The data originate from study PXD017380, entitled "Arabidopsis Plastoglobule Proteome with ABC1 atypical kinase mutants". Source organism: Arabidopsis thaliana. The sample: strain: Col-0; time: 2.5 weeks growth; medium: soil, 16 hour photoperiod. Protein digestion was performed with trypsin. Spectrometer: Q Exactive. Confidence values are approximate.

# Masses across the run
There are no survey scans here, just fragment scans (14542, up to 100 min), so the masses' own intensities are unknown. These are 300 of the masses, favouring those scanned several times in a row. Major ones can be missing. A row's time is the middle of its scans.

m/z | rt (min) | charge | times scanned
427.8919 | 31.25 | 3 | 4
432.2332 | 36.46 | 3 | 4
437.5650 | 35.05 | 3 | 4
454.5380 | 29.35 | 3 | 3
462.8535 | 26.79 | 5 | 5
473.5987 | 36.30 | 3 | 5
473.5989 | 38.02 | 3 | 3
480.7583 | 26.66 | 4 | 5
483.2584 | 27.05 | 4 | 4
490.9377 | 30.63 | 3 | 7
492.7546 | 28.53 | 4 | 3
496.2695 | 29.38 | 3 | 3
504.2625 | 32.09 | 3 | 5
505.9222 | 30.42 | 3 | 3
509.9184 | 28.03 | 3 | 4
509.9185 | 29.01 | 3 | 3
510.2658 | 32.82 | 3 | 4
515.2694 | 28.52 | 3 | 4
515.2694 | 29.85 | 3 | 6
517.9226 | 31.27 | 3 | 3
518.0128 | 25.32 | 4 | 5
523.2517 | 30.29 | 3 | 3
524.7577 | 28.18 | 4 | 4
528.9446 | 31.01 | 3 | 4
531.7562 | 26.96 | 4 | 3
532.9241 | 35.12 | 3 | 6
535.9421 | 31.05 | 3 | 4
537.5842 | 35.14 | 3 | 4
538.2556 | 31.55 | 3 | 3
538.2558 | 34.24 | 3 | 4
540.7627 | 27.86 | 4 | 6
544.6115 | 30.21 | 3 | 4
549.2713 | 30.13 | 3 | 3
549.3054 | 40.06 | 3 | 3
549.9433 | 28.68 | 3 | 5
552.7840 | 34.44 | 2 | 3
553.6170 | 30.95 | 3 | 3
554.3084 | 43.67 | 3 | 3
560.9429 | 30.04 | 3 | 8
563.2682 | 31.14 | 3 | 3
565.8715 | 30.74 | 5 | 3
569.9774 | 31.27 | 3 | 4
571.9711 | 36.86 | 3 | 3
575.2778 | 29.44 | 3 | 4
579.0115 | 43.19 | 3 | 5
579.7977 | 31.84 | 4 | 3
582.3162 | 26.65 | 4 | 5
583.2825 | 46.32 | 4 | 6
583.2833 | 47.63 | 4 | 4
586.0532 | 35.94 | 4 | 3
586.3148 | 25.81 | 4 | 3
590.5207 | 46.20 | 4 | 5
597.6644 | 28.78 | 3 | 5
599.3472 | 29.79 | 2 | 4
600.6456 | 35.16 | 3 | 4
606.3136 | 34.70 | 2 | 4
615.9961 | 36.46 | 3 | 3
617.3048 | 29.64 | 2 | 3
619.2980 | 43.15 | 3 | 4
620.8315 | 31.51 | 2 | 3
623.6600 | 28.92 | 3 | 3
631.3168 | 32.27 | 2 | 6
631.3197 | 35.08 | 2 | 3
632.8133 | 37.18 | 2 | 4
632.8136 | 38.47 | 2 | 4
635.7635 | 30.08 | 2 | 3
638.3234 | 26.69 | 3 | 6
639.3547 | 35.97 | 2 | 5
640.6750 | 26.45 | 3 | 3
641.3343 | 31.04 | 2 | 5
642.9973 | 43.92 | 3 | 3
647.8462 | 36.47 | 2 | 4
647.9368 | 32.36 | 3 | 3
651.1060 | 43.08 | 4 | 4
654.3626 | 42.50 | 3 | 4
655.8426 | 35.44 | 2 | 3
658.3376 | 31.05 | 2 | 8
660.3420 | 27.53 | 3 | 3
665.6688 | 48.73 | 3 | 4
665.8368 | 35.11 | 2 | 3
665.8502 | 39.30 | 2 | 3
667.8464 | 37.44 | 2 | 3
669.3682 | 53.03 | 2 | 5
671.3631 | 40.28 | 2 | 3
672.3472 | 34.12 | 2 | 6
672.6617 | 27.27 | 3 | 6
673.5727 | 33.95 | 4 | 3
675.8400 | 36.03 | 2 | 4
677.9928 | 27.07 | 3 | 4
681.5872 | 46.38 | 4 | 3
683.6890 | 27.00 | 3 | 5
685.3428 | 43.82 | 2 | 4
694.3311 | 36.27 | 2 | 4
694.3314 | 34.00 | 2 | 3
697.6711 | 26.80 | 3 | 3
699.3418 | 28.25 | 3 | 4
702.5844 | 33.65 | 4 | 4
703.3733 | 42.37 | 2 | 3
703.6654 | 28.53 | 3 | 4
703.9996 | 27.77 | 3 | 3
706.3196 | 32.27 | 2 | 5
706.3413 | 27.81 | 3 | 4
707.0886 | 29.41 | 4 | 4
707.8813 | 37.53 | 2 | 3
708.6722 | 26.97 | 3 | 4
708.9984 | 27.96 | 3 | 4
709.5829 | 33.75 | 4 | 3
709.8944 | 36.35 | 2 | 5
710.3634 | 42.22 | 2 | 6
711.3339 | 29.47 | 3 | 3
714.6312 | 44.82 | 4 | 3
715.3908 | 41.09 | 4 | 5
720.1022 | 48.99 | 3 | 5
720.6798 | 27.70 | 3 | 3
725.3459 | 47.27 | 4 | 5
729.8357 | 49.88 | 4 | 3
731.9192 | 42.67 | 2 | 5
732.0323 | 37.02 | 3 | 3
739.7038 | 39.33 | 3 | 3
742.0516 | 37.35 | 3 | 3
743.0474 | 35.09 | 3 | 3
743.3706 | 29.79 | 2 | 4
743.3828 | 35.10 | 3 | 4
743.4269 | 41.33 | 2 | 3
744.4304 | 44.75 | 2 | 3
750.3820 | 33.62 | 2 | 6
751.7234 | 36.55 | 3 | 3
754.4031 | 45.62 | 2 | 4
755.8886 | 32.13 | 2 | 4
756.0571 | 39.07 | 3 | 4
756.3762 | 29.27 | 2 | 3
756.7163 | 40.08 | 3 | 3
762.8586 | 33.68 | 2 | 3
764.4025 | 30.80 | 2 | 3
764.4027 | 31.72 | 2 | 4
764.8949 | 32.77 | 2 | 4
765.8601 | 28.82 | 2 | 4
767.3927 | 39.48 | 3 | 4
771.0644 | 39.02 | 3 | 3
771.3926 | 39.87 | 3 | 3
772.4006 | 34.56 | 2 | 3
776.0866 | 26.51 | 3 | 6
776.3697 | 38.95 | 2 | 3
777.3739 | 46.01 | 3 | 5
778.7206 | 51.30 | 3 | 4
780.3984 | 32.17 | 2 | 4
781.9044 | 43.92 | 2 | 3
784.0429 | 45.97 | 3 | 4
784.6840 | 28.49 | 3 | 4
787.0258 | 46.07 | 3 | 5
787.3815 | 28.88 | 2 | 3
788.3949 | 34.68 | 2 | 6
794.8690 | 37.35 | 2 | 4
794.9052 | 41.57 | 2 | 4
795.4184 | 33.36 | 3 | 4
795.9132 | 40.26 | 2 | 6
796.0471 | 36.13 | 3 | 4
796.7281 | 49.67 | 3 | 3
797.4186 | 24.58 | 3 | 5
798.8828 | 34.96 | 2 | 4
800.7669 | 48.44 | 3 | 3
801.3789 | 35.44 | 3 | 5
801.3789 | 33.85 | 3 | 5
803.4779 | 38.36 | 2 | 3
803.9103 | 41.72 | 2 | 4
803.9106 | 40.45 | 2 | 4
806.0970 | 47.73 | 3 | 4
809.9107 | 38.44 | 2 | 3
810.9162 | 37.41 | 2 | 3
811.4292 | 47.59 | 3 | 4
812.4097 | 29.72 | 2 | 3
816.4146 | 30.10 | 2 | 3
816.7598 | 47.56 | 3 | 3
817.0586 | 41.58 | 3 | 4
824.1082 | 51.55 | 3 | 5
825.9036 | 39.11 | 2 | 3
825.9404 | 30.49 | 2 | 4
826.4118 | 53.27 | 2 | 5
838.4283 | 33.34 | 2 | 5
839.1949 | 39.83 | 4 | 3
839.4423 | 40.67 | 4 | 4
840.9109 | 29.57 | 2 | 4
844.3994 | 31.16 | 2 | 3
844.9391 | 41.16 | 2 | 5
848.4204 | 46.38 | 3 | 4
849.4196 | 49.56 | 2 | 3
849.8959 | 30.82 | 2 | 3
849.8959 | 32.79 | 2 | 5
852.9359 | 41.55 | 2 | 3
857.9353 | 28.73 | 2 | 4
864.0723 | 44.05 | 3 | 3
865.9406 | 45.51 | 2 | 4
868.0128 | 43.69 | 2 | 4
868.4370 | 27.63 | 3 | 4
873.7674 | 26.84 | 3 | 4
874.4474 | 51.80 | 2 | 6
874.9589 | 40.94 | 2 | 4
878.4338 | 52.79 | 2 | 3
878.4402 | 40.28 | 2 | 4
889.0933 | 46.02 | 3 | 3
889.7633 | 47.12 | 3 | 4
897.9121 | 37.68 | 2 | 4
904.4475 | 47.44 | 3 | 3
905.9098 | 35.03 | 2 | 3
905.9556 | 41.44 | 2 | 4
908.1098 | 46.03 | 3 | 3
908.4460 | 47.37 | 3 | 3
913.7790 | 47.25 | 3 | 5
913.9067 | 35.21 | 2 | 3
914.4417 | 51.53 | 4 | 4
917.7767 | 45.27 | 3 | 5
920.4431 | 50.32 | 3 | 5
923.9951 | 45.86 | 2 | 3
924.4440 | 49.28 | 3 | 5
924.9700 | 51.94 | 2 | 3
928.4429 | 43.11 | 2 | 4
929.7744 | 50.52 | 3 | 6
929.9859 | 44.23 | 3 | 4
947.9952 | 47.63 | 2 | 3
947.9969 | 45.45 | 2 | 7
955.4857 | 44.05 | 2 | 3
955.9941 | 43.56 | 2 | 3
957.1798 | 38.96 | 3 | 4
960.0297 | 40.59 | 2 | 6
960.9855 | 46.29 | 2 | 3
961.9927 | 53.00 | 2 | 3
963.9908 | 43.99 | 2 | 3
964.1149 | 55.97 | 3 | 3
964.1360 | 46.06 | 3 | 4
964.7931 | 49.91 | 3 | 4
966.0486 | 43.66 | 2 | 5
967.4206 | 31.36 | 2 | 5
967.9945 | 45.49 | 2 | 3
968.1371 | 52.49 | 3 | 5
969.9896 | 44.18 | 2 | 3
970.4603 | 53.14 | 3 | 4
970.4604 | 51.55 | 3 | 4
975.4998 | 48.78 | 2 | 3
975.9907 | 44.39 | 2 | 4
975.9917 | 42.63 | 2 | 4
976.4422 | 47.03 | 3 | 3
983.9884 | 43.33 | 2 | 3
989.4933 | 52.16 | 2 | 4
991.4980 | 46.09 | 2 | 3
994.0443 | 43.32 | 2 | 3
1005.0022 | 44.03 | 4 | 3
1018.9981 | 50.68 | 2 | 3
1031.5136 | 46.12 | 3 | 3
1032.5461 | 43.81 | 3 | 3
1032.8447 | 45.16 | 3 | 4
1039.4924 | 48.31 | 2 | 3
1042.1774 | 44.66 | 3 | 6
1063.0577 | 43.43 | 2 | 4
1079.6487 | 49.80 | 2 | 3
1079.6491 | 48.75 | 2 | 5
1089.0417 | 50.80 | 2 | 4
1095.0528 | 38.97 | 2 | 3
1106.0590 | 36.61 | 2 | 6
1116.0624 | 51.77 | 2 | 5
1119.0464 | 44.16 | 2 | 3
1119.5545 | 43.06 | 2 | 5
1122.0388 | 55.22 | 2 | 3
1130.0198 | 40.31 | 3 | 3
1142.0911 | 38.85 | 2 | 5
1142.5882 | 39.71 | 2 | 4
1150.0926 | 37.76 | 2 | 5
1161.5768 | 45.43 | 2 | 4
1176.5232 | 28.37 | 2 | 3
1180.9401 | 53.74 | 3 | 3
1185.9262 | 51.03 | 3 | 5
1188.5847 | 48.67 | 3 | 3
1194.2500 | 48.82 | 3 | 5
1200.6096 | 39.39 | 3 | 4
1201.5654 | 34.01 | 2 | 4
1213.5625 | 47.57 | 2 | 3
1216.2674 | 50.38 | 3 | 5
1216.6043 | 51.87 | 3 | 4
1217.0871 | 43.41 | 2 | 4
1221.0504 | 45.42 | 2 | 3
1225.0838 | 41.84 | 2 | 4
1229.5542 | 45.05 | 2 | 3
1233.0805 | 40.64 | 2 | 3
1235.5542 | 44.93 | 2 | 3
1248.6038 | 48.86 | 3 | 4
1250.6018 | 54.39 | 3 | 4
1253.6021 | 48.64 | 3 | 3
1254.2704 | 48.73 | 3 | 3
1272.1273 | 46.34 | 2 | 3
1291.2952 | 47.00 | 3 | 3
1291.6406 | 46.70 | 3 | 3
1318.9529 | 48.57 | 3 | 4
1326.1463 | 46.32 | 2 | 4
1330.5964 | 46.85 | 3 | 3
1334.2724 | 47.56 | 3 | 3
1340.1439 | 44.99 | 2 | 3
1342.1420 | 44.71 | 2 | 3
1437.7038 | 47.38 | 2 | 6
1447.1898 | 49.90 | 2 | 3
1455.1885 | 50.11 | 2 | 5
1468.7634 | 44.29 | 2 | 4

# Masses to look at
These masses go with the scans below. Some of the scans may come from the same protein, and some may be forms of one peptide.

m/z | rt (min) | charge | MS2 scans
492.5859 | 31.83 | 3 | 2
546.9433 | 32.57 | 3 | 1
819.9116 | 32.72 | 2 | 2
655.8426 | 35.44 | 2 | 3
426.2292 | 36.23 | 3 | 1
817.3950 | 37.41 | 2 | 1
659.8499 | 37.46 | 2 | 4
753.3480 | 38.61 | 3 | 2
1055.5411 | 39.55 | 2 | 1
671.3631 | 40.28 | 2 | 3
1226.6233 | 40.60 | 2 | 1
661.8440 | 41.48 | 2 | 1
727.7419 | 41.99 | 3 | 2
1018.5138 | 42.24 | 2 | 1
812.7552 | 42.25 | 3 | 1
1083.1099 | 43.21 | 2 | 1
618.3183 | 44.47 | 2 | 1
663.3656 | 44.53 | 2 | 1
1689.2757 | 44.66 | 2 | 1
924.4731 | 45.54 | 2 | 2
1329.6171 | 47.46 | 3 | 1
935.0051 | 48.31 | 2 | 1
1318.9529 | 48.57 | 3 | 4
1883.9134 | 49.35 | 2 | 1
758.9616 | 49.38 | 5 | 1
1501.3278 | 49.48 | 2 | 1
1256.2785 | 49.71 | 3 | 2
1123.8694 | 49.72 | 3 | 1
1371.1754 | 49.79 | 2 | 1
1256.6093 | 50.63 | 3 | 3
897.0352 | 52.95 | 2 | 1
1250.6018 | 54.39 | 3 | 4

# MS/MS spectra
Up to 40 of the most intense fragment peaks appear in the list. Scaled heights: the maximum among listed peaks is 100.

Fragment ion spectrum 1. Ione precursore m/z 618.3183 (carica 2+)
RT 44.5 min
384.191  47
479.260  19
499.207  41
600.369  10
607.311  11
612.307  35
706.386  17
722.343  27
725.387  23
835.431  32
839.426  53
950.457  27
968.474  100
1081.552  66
Call: GPLENLLDHLD, probability 99%
From: Chlorophyll a-b binding protein 3, chloroplastic (LHCB3, Q9S7M0)
Annotation: 384.19 y3+ | 479.26 int(LLDH) | 499.21 y4+ | 607.31 b6-NH3+ | 612.31 y5+ | 725.39 y6+ | 835.43 b8-NH3+ | 839.43 y7+ | 950.46 y8-H2O+ | 968.47 y8+ | 1081.55 y9+

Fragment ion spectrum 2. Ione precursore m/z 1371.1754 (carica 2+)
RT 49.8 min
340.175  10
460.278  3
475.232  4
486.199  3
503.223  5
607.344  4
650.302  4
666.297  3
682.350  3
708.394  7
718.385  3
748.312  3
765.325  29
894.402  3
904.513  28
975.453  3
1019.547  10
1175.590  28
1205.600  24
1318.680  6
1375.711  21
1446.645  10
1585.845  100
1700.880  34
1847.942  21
Call: DLYPGGQYFDPLGLADDPVTFAELK, probability 99%
From: Chlorophyll a-b binding protein 3, chloroplastic (LHCB3, Q9S7M0)
Annotation: 460.28 y4+ | 503.22 int(PGGQY) | 607.34 y5+ | 708.39 y6+ | 894.40 b8+ | 904.51 y8+ | 1019.55 y9+ | 1175.59 y22++ | 1205.60 y11+ | 1318.68 y12+ | 1375.71 y13+ | 1585.85 y15+ | 1700.88 y16+ | 1847.94 y17+

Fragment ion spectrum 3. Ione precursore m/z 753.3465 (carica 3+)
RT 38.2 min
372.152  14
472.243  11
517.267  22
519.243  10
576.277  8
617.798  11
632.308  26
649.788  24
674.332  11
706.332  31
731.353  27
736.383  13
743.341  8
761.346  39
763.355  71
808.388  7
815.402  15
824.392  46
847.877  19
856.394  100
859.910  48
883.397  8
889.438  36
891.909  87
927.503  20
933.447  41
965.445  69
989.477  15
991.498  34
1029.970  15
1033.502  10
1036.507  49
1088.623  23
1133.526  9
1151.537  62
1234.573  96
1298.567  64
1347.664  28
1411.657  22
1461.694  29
Call: GAAEFAWNIM(ox)DFKEDQDVR, probability 99%
From: Outer envelope pore protein 21B, chloroplastic (OEP21B, Q9FPG2)
Annotation: 517.27 y4+ | 576.28 y9++ | 632.31 y5+ | 649.79 y10++ | 674.33 y11-CH4SO++ | 706.33 y11++ | 731.35 y12-CH4SO++ | 743.34 y6-H2O+ | 761.35 y6+ | 763.36 y12++ | 824.39 y13-CH4SO++ | 847.88 y13-NH3++ | 856.39 y13++ | 859.91 y14-CH4SO++ | 883.40 y14-NH3++ | 889.44 y7+ | 891.91 y14++ | 933.45 y15-CH4SO++ | 965.45 y15++ | 1029.97 y16++ | 1036.51 y8+ | 1133.53 y9-H2O+ | 1151.54 y9+ | 1234.57 y10-CH4SO+ | 1298.57 y10+ | 1347.66 y11-CH4SO+ | 1411.66 y11+ | 1461.69 y12-CH4SO+

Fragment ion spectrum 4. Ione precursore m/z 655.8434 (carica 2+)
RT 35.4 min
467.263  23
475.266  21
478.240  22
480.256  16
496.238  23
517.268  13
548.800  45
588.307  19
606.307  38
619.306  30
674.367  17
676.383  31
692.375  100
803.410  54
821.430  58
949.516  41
Call: VDFKEP(ox)VWFK, probability 45% or VDFKEPVW(ox)FK, probability 30% or anything else, probability 25%
Positional isomers that this scan does not fully resolve.
From: Chlorophyll a-b binding protein 3, chloroplastic (LHCB3, Q9S7M0), if the peptide is right
Annotation, taking the likeliest candidate: 475.27 y7++ | 480.26 y3+ | 548.80 y8++ | 606.31 y9++ | 619.31 b5+ | 692.38 y5+ | 803.41 y6-H2O+ | 821.43 y6+ | 949.52 y7+

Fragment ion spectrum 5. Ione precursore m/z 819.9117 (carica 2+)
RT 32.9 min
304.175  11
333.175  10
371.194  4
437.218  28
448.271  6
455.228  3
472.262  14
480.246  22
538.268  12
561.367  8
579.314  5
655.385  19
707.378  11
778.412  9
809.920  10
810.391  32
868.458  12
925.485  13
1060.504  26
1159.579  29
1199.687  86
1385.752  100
Call: KLENNDFAGAVFEGK, probability 90%
From: Large ribosomal subunit protein uL10c (RPL10, Q9FY50)
Annotation: 333.18 y3+ | 480.25 y4+ | 579.31 y5+ | 707.38 y7+ | 778.41 y8+ | 925.49 y9+ | 1060.50 b10+ | 1159.58 b11+

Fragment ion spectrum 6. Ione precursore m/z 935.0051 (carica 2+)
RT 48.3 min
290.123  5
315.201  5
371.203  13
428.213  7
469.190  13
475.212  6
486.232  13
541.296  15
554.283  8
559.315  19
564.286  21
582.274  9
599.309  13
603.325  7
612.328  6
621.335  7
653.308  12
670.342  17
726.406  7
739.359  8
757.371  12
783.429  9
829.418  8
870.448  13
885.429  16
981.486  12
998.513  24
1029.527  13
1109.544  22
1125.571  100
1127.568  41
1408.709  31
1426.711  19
Call: not identified

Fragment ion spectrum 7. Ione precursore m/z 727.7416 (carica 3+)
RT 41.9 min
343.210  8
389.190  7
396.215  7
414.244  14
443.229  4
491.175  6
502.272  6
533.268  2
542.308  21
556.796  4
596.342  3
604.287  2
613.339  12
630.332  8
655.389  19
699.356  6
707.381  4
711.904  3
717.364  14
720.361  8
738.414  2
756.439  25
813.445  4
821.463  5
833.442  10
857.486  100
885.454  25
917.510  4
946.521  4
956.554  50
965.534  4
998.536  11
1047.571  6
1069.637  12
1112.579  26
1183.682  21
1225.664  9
Call: M(ox)LGALQSPAINLVTTLQAPAR, probability 99%
From: Large ribosomal subunit protein uL10c (RPL10, Q9FY50)
Annotation: 343.21 y3+ | 389.19 b4+ | 414.24 y4+ | 502.27 b5+ | 542.31 y5+ | 630.33 b6+ | 655.39 y6+ | 699.36 b7-H2O+ | 717.36 b7+ | 756.44 y7+ | 857.49 y8+ | 885.45 b9+ | 956.55 y9+ | 998.54 b10+ | 1069.64 y10+ | 1112.58 b11+ | 1183.68 y11+ | 1225.66 b12+

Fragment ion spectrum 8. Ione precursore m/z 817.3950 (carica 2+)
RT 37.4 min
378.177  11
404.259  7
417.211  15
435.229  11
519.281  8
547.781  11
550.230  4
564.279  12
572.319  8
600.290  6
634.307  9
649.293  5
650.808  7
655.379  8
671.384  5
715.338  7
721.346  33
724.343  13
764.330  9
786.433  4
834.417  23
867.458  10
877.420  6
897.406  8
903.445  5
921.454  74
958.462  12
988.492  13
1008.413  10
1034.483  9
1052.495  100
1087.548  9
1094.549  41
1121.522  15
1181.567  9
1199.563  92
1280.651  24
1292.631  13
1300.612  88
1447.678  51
Call: SVFTFMSLSDDEKK, probability 99%
From: Uncharacterized protein F13K9.23 (F13K9.23, Q9C7E0)
Annotation: 417.21 b4-H2O+ | 435.23 b4+ | 519.28 y4+ | 564.28 b5-H2O+ | 600.29 y10++ | 634.31 y5+ | 650.81 y11++ | 715.34 y12-H2O++ | 721.35 y6+ | 724.34 y12++ | 834.42 y7+ | 903.45 y8-H2O+ | 921.45 y8+ | 1034.48 y9-H2O+ | 1052.50 y9+ | 1181.57 y10-H2O+ | 1199.56 y10+ | 1300.61 y11+ | 1447.68 y12+

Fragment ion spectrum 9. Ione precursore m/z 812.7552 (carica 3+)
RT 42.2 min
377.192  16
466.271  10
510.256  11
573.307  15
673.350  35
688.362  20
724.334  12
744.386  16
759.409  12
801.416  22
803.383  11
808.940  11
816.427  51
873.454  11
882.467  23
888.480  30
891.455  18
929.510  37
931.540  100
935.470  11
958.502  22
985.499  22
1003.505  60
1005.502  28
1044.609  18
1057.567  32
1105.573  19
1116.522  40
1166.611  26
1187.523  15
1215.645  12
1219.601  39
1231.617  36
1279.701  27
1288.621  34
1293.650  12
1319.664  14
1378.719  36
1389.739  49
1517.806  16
Call: GMNAWLFVQTDEIPSAIKPYR, probability 90%
From: Large ribosomal subunit protein uL10c (RPL10, Q9FY50)
Annotation: 466.27 y8++ | 759.41 y13++ | 808.94 y14++ | 873.45 y15-H2O++ | 882.47 y15++ | 931.54 y8+ | 1044.61 y9+ | 1389.74 y12+ | 1517.81 y13+

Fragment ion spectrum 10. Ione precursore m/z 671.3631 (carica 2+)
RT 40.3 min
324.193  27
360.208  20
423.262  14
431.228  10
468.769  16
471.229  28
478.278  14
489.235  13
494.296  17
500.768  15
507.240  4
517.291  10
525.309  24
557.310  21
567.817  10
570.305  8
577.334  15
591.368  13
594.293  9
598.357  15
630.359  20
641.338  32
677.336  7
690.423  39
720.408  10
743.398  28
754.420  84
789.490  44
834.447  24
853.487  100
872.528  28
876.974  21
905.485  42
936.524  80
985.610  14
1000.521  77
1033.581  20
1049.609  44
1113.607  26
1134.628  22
Call: EVIM(ox)VLM(ox)AYIK, probability 99%
From: Large ribosomal subunit protein uL10c (RPL10, Q9FY50)
Annotation: 324.19 b3-H2O+ | 423.26 y3+ | 468.77 y8-CH4SO++ | 471.23 b4-H2O+ | 489.24 b4+ | 494.30 y4+ | 500.77 y8++ | 525.31 y9-CH4SO++ | 557.31 y9++ | 570.31 b5-H2O+ | 577.33 y5-CH4SO+ | 641.34 y5+ | 690.42 y6-CH4SO+ | 754.42 y6+ | 789.49 y7-CH4SO+ | 853.49 y7+ | 936.52 y8-CH4SO+ | 1000.52 y8+ | 1049.61 y9-CH4SO+ | 1113.61 y9+

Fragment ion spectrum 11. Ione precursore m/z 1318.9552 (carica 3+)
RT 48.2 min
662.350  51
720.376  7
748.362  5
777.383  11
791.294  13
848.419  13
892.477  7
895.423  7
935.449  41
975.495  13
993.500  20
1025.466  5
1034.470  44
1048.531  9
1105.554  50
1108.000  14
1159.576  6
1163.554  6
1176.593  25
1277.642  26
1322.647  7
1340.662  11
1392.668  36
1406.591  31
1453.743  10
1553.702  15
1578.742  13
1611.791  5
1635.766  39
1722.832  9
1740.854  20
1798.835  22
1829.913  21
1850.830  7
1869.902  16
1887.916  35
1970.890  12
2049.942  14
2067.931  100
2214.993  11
Call: YLGPFSVQTPSYLTGEFPGDYGWDTAGLSADPEAFAK, probability 99%
From: Chlorophyll a-b binding protein 3, chloroplastic (LHCB3, Q9S7M0)
Annotation: 662.35 y6+ | 777.38 y7+ | 848.42 y8+ | 935.45 y9+ | 975.50 b9-H2O+ | 993.50 b9+ | 1025.47 y20-H2O++ | 1034.47 y20++ | 1048.53 y10+ | 1105.55 y11+ | 1108.00 y21++ | 1159.58 b11-H2O+ | 1176.59 y12+ | 1277.64 y13+ | 1322.65 b12-H2O+ | 1340.66 b12+ | 1392.67 y14+ | 1453.74 b13+ | 1578.74 y15+ | 1611.79 b15+ | 1635.77 y16+ | 1722.83 b16-H2O+ | 1740.85 b16+ | 1798.84 y17+ | 1869.90 b17-H2O+ | 1887.92 b17+ | 1970.89 y19+ | 2049.94 y20-H2O+ | 2067.93 y20+ | 2214.99 y21+

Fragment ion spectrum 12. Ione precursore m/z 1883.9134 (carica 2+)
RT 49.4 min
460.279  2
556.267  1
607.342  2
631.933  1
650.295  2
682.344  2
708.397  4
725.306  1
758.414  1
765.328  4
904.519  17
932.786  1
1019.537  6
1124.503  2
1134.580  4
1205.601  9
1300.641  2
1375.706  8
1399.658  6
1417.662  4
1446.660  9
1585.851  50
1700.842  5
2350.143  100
Compared with scan 2, the neutral mass is about 1025.48 Da heavier. Shared peaks include scan 2's y4+, y5+, y6+, y8+, y9+, y11+, y13+ and y15+.
Call: INGLDGVGEGNDLYPGGQYFDPLGLADDPVTFAELK, probability 90%
From: Chlorophyll a-b binding protein 3, chloroplastic (LHCB3, Q9S7M0)
Annotation: 460.28 y4+ | 607.34 y5+ | 650.30 int(PGGQYF) | 708.40 y6+ | 904.52 y8+ | 1019.54 y9+ | 1124.50 b12-NH3+ | 1134.58 y10+ | 1205.60 y11+ | 1375.71 y13+ | 1399.66 b14-H2O+ | 1417.66 b14+ | 1585.85 y15+ | 1700.84 y16+ | 2350.14 y22+

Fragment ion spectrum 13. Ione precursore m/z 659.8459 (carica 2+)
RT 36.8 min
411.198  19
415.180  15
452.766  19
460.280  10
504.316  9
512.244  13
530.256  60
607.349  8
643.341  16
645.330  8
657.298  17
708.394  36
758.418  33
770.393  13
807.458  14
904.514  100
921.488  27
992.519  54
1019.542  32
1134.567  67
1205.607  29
Against scan 2, this peptide measures about 1422.66 Da lighter. The peaks in common include scan 2's y4+, y5+, y6+, y8+, y9+ and y11+.
Call: LADDPVTFAELK, probability 90%
From: Chlorophyll a-b binding protein 3, chloroplastic (LHCB3, Q9S7M0)
Annotation: 415.18 b4+ | 452.77 y8++ | 460.28 y4+ | 512.24 b5+ | 607.35 y5+ | 708.39 y6+ | 807.46 y7+ | 904.51 y8+ | 1019.54 y9+ | 1134.57 y10+ | 1205.61 y11+

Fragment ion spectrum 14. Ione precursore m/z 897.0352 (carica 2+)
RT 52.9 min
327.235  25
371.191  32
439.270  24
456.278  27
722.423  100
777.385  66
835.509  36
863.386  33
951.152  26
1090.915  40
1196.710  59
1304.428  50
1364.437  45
Call: LEAGLLTFIIPSVLLGH, probability 90%
From: Uncharacterized protein F13K9.23 (F13K9.23, Q9C7E0)
Annotation: 371.19 b4+ | 439.27 y4+ | 722.42 y7+ | 835.51 y8+ | 1196.71 y11+

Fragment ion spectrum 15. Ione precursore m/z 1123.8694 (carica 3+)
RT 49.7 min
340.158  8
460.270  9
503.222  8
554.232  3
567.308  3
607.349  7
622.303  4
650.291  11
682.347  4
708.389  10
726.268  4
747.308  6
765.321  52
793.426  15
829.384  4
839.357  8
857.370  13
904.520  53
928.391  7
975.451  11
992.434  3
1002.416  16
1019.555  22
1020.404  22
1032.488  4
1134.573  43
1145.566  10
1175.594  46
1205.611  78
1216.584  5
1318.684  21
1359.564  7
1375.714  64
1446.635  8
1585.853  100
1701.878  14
Against scan 12, this peptide measures about 397.23 Da lighter. Recurring here: scan 12's y5+, y6+, y8+, y9+, y10+, y11+, y13+ and y15+.
Call: DGVGEGNDLYPGGQYFDPLGLADDPVTFAELK, probability 90%
From: Chlorophyll a-b binding protein 3, chloroplastic (LHCB3, Q9S7M0)
Annotation: 460.27 y4+ | 607.35 y5+ | 650.29 int(PGGQYF) | 708.39 y6+ | 726.27 b8-H2O+ | 793.43 y15++ | 839.36 b9-H2O+ | 857.37 b9+ | 904.52 y8+ | 1002.42 b10-H2O+ | 1019.56 y9+ | 1134.57 y10+ | 1175.59 y22++ | 1205.61 y11+ | 1318.68 y12+ | 1359.56 b14+ | 1375.71 y13+ | 1585.85 y15+

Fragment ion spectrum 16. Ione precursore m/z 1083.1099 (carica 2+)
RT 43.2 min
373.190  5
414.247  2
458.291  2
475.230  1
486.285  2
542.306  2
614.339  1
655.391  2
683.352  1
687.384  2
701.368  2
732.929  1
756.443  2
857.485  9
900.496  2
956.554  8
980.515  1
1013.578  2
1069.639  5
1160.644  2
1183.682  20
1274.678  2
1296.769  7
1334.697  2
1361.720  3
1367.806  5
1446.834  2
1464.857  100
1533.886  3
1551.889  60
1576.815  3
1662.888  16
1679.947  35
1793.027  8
Compared with scan 7, the neutral mass is about 16.00 Da lighter. Recurring here: scan 7's y4+, y5+, y6+, y7+, y8+, y9+, y10+ and y11+. Moved by the same mass: scan 7's b4+ to 373.19, b6+ to 614.34, b7+ to 701.37.
Call: MLGALQSPAINLVTTLQAPAR, probability 99%
From: Large ribosomal subunit protein uL10c (RPL10, Q9FY50)
Annotation: 373.19 b4+ | 414.25 y4+ | 542.31 y5+ | 614.34 b6+ | 655.39 y6+ | 683.35 b7-H2O+ | 701.37 b7+ | 732.93 y14++ | 756.44 y7+ | 857.49 y8+ | 956.55 y9+ | 1069.64 y10+ | 1183.68 y11+ | 1296.77 y12+ | 1367.81 y13+ | 1446.83 y14-H2O+ | 1464.86 y14+ | 1533.89 y15-H2O+ | 1551.89 y15+ | 1679.95 y16+ | 1793.03 y17+

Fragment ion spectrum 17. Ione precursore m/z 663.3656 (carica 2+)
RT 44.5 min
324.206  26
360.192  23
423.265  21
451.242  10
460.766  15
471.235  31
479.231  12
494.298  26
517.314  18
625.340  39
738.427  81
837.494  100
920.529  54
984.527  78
Compared with scan 10, the neutral mass is about 16.00 Da lighter. The peaks in common include that scan's y3+ and y4+. Moved by the same mass: that scan's y5+ to 625.34, y6+ to 738.43, y7+ to 837.49, y8+ to 984.53.
Call: EVIM(ox)VLMAYIK, probability 99%
From: Large ribosomal subunit protein uL10c (RPL10, Q9FY50)
Annotation: 423.27 y3+ | 471.24 b4-H2O+ | 479.23 int(LMAY) | 494.30 y4+ | 625.34 y5+ | 738.43 y6+ | 837.49 y7+ | 920.53 y8-CH4SO+ | 984.53 y8+

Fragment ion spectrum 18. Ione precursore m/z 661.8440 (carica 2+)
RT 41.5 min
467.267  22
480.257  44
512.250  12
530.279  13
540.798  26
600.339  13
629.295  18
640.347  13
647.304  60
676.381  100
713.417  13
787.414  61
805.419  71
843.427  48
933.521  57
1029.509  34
Call: (fo)-VDFKEPVWFK, probability 90%
From: Chlorophyll a-b binding protein 3, chloroplastic (LHCB3, Q9S7M0)
Annotation: 467.27 y7++ | 480.26 y3+ | 512.25 int(EPVW) | 530.28 int(PVWF) | 540.80 y8++ | 629.30 b5-H2O+ | 647.30 b5+ | 676.38 y5+ | 787.41 y6-H2O+ | 805.42 y6+ | 843.43 b7+ | 933.52 y7+ | 1029.51 b8+

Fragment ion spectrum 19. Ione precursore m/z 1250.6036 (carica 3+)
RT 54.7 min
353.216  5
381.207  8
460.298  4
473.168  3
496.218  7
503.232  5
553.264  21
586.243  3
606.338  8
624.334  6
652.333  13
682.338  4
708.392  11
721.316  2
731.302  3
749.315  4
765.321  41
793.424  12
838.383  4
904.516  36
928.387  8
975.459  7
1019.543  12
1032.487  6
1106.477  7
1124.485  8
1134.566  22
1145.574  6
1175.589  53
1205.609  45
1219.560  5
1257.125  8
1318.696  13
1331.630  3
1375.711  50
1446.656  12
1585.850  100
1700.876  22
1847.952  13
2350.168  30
Call: IN(-nh3)GLDGVGEGNDLYPGGQYFDPLGLADDPVTFAELK, probability 35% or anything else, probability 65%
From: Chlorophyll a-b binding protein 3, chloroplastic (LHCB3, Q9S7M0), if the peptide is right
Annotation: 353.22 a4+ | 381.21 b4+ | 496.22 int(GQYF) | 553.26 b6+ | 624.33 a7+ | 652.33 b7+ | 708.39 y6+ | 793.42 y15++ | 838.38 b9+ | 904.52 y8+ | 1019.54 y9+ | 1106.48 b12-H2O+ | 1124.49 b12+ | 1134.57 y10+ | 1175.59 y22++ | 1205.61 y11+ | 1219.56 b13-H2O+ | 1257.13 y23++ | 1318.70 y12+ | 1375.71 y13+ | 1585.85 y15+ | 1700.88 y16+ | 1847.95 y17+ | 2350.17 y22+

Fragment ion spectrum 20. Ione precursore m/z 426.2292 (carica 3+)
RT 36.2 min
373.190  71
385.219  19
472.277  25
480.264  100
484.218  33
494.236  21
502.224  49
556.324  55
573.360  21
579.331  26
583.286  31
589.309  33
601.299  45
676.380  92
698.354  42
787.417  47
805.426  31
Against scan 18, the neutral mass is about 46.01 Da lighter. The peaks in common include scan 18's y3+, y5+ and y6+. Shifted by that mass: that scan's b5+ to 601.30.
Call: VD(-h2o)FKEPVWFK, probability 85% or anything else, probability 15%
From: Chlorophyll a-b binding protein 3, chloroplastic (LHCB3, Q9S7M0)
Annotation: 373.19 int(D(-h2o)FK) | 480.26 y3+ | 579.33 y4+ | 583.29 b5-H2O+ | 589.31 y9++ | 601.30 b5+ | 676.38 y5+ | 698.35 b6+ | 787.42 y6-H2O+ | 805.43 y6+

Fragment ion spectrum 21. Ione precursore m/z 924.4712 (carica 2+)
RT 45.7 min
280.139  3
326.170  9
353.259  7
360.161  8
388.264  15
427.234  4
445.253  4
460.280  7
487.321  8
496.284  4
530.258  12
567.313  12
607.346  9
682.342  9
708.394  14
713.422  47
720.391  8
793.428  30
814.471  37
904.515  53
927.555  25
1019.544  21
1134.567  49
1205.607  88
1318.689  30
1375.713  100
Relative to scan 13, this peptide measures about 529.25 Da heavier. The peaks in common include that scan's y4+, y5+, y6+, y8+, y9+, y10+ and y11+.
Call: FDPLGLADDPVTFAELK, probability 90%
From: Chlorophyll a-b binding protein 3, chloroplastic (LHCB3, Q9S7M0)
Annotation: 326.17 int(DPL) | 460.28 y4+ | 530.26 b5+ | 567.31 int(PLGLAD) | 607.35 y5+ | 708.39 y6+ | 793.43 y15++ | 904.52 y8+ | 1019.54 y9+ | 1134.57 y10+ | 1205.61 y11+ | 1318.69 y12+ | 1375.71 y13+

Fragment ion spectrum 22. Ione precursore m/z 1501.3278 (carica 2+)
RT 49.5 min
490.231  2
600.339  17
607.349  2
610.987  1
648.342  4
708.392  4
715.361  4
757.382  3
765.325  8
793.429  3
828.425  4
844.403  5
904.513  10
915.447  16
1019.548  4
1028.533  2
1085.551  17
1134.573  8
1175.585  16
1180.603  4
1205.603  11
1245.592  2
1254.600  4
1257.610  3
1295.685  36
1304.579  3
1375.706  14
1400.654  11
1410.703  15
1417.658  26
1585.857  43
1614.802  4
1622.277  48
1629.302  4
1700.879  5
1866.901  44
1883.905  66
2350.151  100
Call: none found

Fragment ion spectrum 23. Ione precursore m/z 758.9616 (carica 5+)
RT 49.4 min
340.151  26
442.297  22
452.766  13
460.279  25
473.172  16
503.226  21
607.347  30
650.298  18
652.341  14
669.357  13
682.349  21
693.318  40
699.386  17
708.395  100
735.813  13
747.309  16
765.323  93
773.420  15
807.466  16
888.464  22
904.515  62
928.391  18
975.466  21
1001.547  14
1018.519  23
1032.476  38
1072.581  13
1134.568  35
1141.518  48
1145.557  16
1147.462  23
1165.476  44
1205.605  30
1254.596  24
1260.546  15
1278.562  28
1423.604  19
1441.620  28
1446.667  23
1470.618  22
Call: INGLDGVGEGNDLYPGGQYFDPLGLADDPVTFAELK with an aluminium ion in place of three protons (+23.958 Da); the site is not settled, probability 40% or anything else, probability 60%
From: Chlorophyll a-b binding protein 3, chloroplastic (LHCB3, Q9S7M0), if the peptide is right
Annotation: 452.77 y8++ | 460.28 y4+ | 503.23 int(PGGQY) | 607.35 y5+ | 650.30 int(PGGQYF) | 693.32 b7+ | 708.40 y6+ | 807.47 y7+ | 904.52 y8+ | 1134.57 y10+ | 1147.46 b12-H2O+ | 1165.48 b12+ | 1205.61 y11+ | 1260.55 b13-H2O+ | 1278.56 b13+ | 1423.60 b14-H2O+ | 1441.62 b14+

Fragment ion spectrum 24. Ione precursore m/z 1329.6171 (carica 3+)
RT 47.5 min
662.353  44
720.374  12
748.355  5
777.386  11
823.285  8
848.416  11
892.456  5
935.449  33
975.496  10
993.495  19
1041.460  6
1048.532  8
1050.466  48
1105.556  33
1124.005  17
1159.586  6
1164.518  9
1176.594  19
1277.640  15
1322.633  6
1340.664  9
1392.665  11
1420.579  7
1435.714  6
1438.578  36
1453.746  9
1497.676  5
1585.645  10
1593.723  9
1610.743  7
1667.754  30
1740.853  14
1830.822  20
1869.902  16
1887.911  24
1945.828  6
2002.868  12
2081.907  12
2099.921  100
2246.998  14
Against scan 11, this peptide measures about 31.99 Da heavier. Shared peaks include that scan's y7+, y8+, y9+, y10+, y11+, y12+, y13+ and y14+. Shifted by that mass: scan 11's y15+ to 1610.74, y16+ to 1667.75, y17+ to 1830.82, y19+ to 2002.87, y20+ to 2099.92.
Call: YLGPFSVQTPSYLTGEFPGDYGW(diox)DTAGLSADPEAFAK, probability 90%
From: Chlorophyll a-b binding protein 3, chloroplastic (LHCB3, Q9S7M0)
Annotation: 662.35 y6+ | 777.39 y7+ | 848.42 y8+ | 892.46 b8+ | 935.45 y9+ | 975.50 b9-H2O+ | 993.50 b9+ | 1041.46 y20-H2O++ | 1048.53 y10+ | 1050.47 y20++ | 1105.56 y11+ | 1124.01 y21++ | 1159.59 b11-H2O+ | 1176.59 y12+ | 1277.64 y13+ | 1322.63 b12-H2O+ | 1340.66 b12+ | 1392.67 y14+ | 1435.71 b13-H2O+ | 1453.75 b13+ | 1497.68 y28++ | 1593.72 y15-NH3+ | 1610.74 y15+ | 1667.75 y16+ | 1740.85 b16+ | 1830.82 y17+ | 1869.90 b17-H2O+ | 1887.91 b17+ | 1945.83 y18+ | 2002.87 y19+ | 2081.91 y20-H2O+ | 2099.92 y20+ | 2247.00 y21+

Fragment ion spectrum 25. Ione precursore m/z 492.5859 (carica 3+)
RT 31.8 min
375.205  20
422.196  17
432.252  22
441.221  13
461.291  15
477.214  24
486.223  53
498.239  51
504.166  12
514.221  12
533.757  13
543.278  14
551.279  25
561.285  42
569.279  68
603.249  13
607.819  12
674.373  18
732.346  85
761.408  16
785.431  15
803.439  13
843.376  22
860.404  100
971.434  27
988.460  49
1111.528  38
Call: NFLLQQYAGHER, probability 99%
From: Protein CHAPERONE-LIKE PROTEIN OF POR1, chloroplastic (CPP1, Q9FN50)
Annotation: 375.21 b3+ | 422.20 y7-NH3++ | 441.22 y3+ | 486.22 y8-NH3++ | 498.24 y4+ | 551.28 y9++ | 569.28 y5+ | 607.82 y10++ | 732.35 y6+ | 843.38 y7-NH3+ | 860.40 y7+ | 971.43 y8-NH3+ | 988.46 y8+

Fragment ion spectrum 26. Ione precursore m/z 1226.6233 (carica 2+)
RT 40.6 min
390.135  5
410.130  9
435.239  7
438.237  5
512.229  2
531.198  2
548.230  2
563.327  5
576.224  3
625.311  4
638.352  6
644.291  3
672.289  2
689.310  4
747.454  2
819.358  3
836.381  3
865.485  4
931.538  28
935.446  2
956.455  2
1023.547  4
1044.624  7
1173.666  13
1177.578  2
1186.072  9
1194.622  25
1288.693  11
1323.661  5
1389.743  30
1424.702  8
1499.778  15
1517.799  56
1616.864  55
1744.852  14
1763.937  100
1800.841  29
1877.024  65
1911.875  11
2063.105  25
Against scan 9, this peptide measures about 15.99 Da heavier. Shared peaks include that scan's y8+, y9+, y12+ and y13+.
Call: GM(ox)NAWLFVQTDEIPSAIKPYR, probability 99%
From: Large ribosomal subunit protein uL10c (RPL10, Q9FY50)
Annotation: 435.24 y3+ | 512.23 b5-CH4SO+ | 548.23 a5+ | 563.33 y4+ | 576.22 b5+ | 625.31 b6-CH4SO+ | 672.29 b6-NH3+ | 689.31 b6+ | 747.45 y6+ | 819.36 b7-NH3+ | 836.38 b7+ | 931.54 y8+ | 935.45 b8+ | 1023.55 y17-NH3++ | 1044.62 y9+ | 1173.67 y10+ | 1288.69 y11+ | 1389.74 y12+ | 1499.78 y13-H2O+ | 1517.80 y13+ | 1616.86 y14+ | 1763.94 y15+ | 1877.02 y16+ | 2063.11 y17+
Likely co-fragmented peptide: DFM(ox)IQGGDFTEGNGTGGISIYGAK (2+), giving 438.24 y4+ | 638.35 y6+ | 865.49 y9+ | 1194.62 y13+ | 1323.66 y14+ | 1424.70 y15+ | 1800.84 y19+

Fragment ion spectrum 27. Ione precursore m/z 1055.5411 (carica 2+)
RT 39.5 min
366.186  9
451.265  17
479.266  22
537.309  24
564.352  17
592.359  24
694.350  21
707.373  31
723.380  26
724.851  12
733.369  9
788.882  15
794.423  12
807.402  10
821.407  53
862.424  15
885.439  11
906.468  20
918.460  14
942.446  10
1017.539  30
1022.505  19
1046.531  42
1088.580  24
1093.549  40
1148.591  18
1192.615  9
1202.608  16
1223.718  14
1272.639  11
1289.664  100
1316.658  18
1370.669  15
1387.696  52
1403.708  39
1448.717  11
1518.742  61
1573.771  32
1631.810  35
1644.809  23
Call: LLDHLDNPVANNAWAFATK, probability 99%
From: Chlorophyll a-b binding protein 3, chloroplastic (LHCB3, Q9S7M0)
Annotation: 451.27 a4+ | 479.27 b4+ | 537.31 y5+ | 694.35 b13++ | 707.37 b6+ | 723.38 y6+ | 794.42 y7+ | 807.40 y15-H2O++ | 821.41 b7+ | 918.46 b8+ | 942.45 y17++ | 1017.54 b9+ | 1022.51 y9+ | 1046.53 p-H2O++ | 1088.58 b10+ | 1093.55 y10+ | 1192.62 y11+ | 1202.61 b11+ | 1272.64 y12-NH3+ | 1289.66 y12+ | 1316.66 b12+ | 1370.67 b13-NH3+ | 1387.70 b13+ | 1403.71 y13+ | 1518.74 y14+ | 1573.77 b14+ | 1631.81 y15+ | 1644.81 b15+

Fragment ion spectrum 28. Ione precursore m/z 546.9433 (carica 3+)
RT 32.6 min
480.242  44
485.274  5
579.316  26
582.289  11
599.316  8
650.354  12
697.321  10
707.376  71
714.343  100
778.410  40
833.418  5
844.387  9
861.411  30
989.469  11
Same neutral mass as scan 5, at another charge and at about the same time. Recurring here: that scan's y4+, y5+, y7+ and y8+.
Call: KLENNDFAGAVFEGK, probability 99%
From: Large ribosomal subunit protein uL10c (RPL10, Q9FY50)
Annotation: 480.24 y4+ | 485.27 b4+ | 579.32 y5+ | 582.29 b5-NH3+ | 599.32 b5+ | 650.35 y6+ | 697.32 b6-NH3+ | 707.38 y7+ | 714.34 b6+ | 778.41 y8+ | 833.42 a7+ | 844.39 b7-NH3+ | 861.41 b7+ | 989.47 b9+

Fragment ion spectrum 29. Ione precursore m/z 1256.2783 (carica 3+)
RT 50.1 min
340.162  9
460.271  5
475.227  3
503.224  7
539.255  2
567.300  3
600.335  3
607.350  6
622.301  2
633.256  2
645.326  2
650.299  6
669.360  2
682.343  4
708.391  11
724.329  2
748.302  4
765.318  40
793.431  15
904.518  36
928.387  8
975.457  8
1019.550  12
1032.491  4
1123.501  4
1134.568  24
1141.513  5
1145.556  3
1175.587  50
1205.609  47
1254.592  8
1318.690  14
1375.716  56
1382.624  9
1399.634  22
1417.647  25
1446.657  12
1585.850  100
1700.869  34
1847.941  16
The same neutral mass as scan 12, in a different charge state. The peaks in common include that scan's y6+, y8+, y9+, y10+, y11+, y13+, y15+ and y16+.
Call: INGLDGVGEGNDLYPGGQYFDPLGLADDPVTFAELK, probability 90%
From: Chlorophyll a-b binding protein 3, chloroplastic (LHCB3, Q9S7M0)
Annotation: 340.16 int(PGGQ) | 460.27 y4+ | 503.22 int(PGGQY) | 607.35 y5+ | 645.33 int(PVTFAE) | 669.36 b7+ | 708.39 y6+ | 793.43 y15++ | 904.52 y8+ | 1019.55 y9+ | 1123.50 b12-H2O+ | 1134.57 y10+ | 1141.51 b12+ | 1175.59 y22++ | 1205.61 y11+ | 1254.59 b13+ | 1318.69 y12+ | 1375.72 y13+ | 1399.63 b14-H2O+ | 1417.65 b14+ | 1585.85 y15+ | 1700.87 y16+ | 1847.94 y17+

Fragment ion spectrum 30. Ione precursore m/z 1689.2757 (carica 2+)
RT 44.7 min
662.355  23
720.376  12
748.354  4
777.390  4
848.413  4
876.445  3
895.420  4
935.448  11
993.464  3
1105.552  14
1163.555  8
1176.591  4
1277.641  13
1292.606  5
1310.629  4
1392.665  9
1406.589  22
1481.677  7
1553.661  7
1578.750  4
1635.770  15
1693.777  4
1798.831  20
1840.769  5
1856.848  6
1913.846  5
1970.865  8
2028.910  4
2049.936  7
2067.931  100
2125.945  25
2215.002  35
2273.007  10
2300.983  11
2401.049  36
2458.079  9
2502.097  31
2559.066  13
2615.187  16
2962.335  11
Relative to scan 11, the neutral mass is about 577.31 Da lighter. Recurring here: scan 11's y13+, y14+, y15+, y16+, y17+, y19+, y20+ and y21+. Shifted by that mass: that scan's b13+ to 876.45 (b8+ here), b16+ to 1163.56 (b11+ here), b17+ to 1310.63 (b12+ here).
Call: SVQTPSYLTGEFPGDYGWDTAGLSADPEAFAK, probability 99%
From: Chlorophyll a-b binding protein 3, chloroplastic (LHCB3, Q9S7M0)
Annotation: 662.36 y6+ | 777.39 y7+ | 848.41 y8+ | 876.45 b8+ | 935.45 y9+ | 1105.55 y11+ | 1163.56 b11+ | 1176.59 y12+ | 1277.64 y13+ | 1292.61 b12-H2O+ | 1310.63 b12+ | 1392.67 y14+ | 1481.68 y28++ | 1578.75 y15+ | 1635.77 y16+ | 1798.83 y17+ | 1913.85 y18+ | 1970.87 y19+ | 2049.94 y20-H2O+ | 2067.93 y20+ | 2215.00 y21+ | 2273.01 b21+ | 2401.05 y23+ | 2502.10 y24+ | 2615.19 y25+ | 2962.34 y28+

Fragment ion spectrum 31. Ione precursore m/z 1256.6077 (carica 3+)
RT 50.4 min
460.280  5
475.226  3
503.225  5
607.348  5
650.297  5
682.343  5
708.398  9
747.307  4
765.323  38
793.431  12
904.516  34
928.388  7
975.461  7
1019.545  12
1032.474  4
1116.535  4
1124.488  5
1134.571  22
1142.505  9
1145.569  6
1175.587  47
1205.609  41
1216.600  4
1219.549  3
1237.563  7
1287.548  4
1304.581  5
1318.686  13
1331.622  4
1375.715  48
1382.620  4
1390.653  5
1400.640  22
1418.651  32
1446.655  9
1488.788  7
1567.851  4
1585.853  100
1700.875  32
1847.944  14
Compared with scan 29, this peptide measures about 0.99 Da heavier. The peaks in common include scan 29's y11+, y12+, y13+, y15+, y15++, y16+, y17+ and y22++. Shifted by that mass: scan 29's b12+ to 1142.51, b14+ to 1418.65.
Call: IN(deam)GLDGVGEGNDLYPGGQYFDPLGLADDPVTFAELK, probability 70% or INGLDGVGEGN(deam)DLYPGGQYFDPLGLADDPVTFAELK, probability 15% or anything else, probability 15%
Positional isomers that this scan does not fully resolve.
From: Chlorophyll a-b binding protein 3, chloroplastic (LHCB3, Q9S7M0)
Annotation, taking the likeliest candidate: 460.28 y4+ | 503.23 int(PGGQY) | 607.35 y5+ | 650.30 int(PGGQYF) | 708.40 y6+ | 793.43 y15++ | 904.52 y8+ | 1019.55 y9+ | 1124.49 b12-H2O+ | 1134.57 y10+ | 1142.51 b12+ | 1175.59 y22++ | 1205.61 y11+ | 1237.56 b13-H2O+ | 1318.69 y12+ | 1375.72 y13+ | 1390.65 a14+ | 1400.64 b14-H2O+ | 1418.65 b14+ | 1488.79 y14+ | 1567.85 y15-H2O+ | 1585.85 y15+ | 1700.88 y16+ | 1847.94 y17+

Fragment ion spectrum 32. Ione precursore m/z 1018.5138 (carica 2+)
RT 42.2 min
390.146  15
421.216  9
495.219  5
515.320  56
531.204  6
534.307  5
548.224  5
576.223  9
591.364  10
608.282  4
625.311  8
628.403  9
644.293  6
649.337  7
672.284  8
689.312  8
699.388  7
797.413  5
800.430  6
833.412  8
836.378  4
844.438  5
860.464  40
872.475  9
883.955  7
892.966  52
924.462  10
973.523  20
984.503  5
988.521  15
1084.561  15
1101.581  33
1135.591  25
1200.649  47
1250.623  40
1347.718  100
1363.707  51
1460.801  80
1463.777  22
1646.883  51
Compared with scan 26, this peptide measures about 416.22 Da lighter. Shared peaks include that scan's b5+, b6+ and b7+. Shifted by that mass: that scan's y8+ to 515.32 (y5+ here), y9+ to 628.40 (y6+ here), y11+ to 872.48 (y8+ here), y12+ to 973.52 (y9+ here), y13+ to 1101.58 (y10+ here).
Call: GM(ox)NAWLFVQTDEIPSAIK, probability 99%
From: Large ribosomal subunit protein uL10c (RPL10, Q9FY50)
Annotation: 390.15 b4+ | 515.32 y5+ | 576.22 b5+ | 625.31 b6-CH4SO+ | 628.40 y6+ | 672.28 b6-NH3+ | 689.31 b6+ | 836.38 b7+ | 872.48 y8+ | 973.52 y9+ | 1084.56 y10-NH3+ | 1101.58 y10+ | 1200.65 y11+ | 1347.72 y12+ | 1460.80 y13+ | 1646.88 y14+

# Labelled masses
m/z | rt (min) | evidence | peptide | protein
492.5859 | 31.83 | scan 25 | NFLLQQYAGHER | CPP1
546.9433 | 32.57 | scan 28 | KLENNDFAGAVFEGK | RPL10
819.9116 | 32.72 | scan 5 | KLENNDFAGAVFEGK | RPL10
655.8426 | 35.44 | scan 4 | VDFKEP(ox)VWFK (only a guess) | LHCB3, if the peptide is right
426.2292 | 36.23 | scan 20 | VD(-h2o)FKEPVWFK | LHCB3
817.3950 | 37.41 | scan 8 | SVFTFMSLSDDEKK | F13K9.23
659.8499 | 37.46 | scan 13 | LADDPVTFAELK | LHCB3
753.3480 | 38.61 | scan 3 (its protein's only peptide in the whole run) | GAAEFAWNIM(ox)DFKEDQDVR | OEP21B (rests on one peptide)
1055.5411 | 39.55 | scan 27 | LLDHLDNPVANNAWAFATK | LHCB3
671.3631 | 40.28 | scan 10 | EVIM(ox)VLM(ox)AYIK | RPL10
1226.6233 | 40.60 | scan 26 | GM(ox)NAWLFVQTDEIPSAIKPYR | RPL10
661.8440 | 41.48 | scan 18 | (fo)-VDFKEPVWFK | LHCB3
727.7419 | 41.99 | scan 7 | M(ox)LGALQSPAINLVTTLQAPAR | RPL10
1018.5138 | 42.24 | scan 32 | GM(ox)NAWLFVQTDEIPSAIK | RPL10
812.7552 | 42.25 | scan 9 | GMNAWLFVQTDEIPSAIKPYR | RPL10
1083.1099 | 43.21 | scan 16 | MLGALQSPAINLVTTLQAPAR | RPL10
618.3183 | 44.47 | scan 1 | GPLENLLDHLD | LHCB3
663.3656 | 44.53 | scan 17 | EVIM(ox)VLMAYIK | RPL10
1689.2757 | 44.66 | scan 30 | SVQTPSYLTGEFPGDYGWDTAGLSADPEAFAK | LHCB3
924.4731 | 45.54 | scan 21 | FDPLGLADDPVTFAELK | LHCB3
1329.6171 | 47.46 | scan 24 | YLGPFSVQTPSYLTGEFPGDYGW(diox)DTAGLSADPEAFAK | LHCB3
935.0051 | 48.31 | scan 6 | unlabelled | -
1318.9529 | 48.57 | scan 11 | YLGPFSVQTPSYLTGEFPGDYGWDTAGLSADPEAFAK | LHCB3
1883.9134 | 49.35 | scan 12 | INGLDGVGEGNDLYPGGQYFDPLGLADDPVTFAELK | LHCB3
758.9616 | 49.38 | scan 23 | INGLDGVGEGNDLYPGGQYFDPLGLADDPVTFAELK and an aluminium ion in place of three protons (+23.958 Da), position not fixed by the fragments (only a guess) | LHCB3, if the peptide is right
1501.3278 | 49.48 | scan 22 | unlabelled | -
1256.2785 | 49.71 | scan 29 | INGLDGVGEGNDLYPGGQYFDPLGLADDPVTFAELK | LHCB3
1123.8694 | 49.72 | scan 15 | DGVGEGNDLYPGGQYFDPLGLADDPVTFAELK | LHCB3
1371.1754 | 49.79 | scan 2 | DLYPGGQYFDPLGLADDPVTFAELK | LHCB3
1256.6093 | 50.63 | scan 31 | IN(deam)GLDGVGEGNDLYPGGQYFDPLGLADDPVTFAELK (site uncertain) | LHCB3
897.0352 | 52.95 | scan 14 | LEAGLLTFIIPSVLLGH | F13K9.23
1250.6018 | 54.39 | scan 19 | IN(-nh3)GLDGVGEGNDLYPGGQYFDPLGLADDPVTFAELK (only a guess) | LHCB3, if the peptide is right

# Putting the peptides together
- Scans 1, 2, 11, 12, 13, 15, 18, 20, 21, 24, 27, 29, 30 and 31: 10 peptides of Chlorophyll a-b binding protein 3, chloroplastic (LHCB3, Q9S7M0). These scans cover residues 55-91, 122-131, 175-210 and 237-260 of its 265 residues. Scans 4, 19 and 23 may belong here too.
- Scans 5, 7, 9, 10, 16, 17, 26, 28 and 32: 5 peptides of Large ribosomal subunit protein uL10c (RPL10, Q9FY50). These scans cover residues 117-137, 144-158 and 181-212 of its 220 residues.
- Scans 8 and 14: 2 peptides of Uncharacterized protein F13K9.23 (F13K9.23, Q9C7E0). These scans cover residues 198-214 and 255-268 of its 295 residues.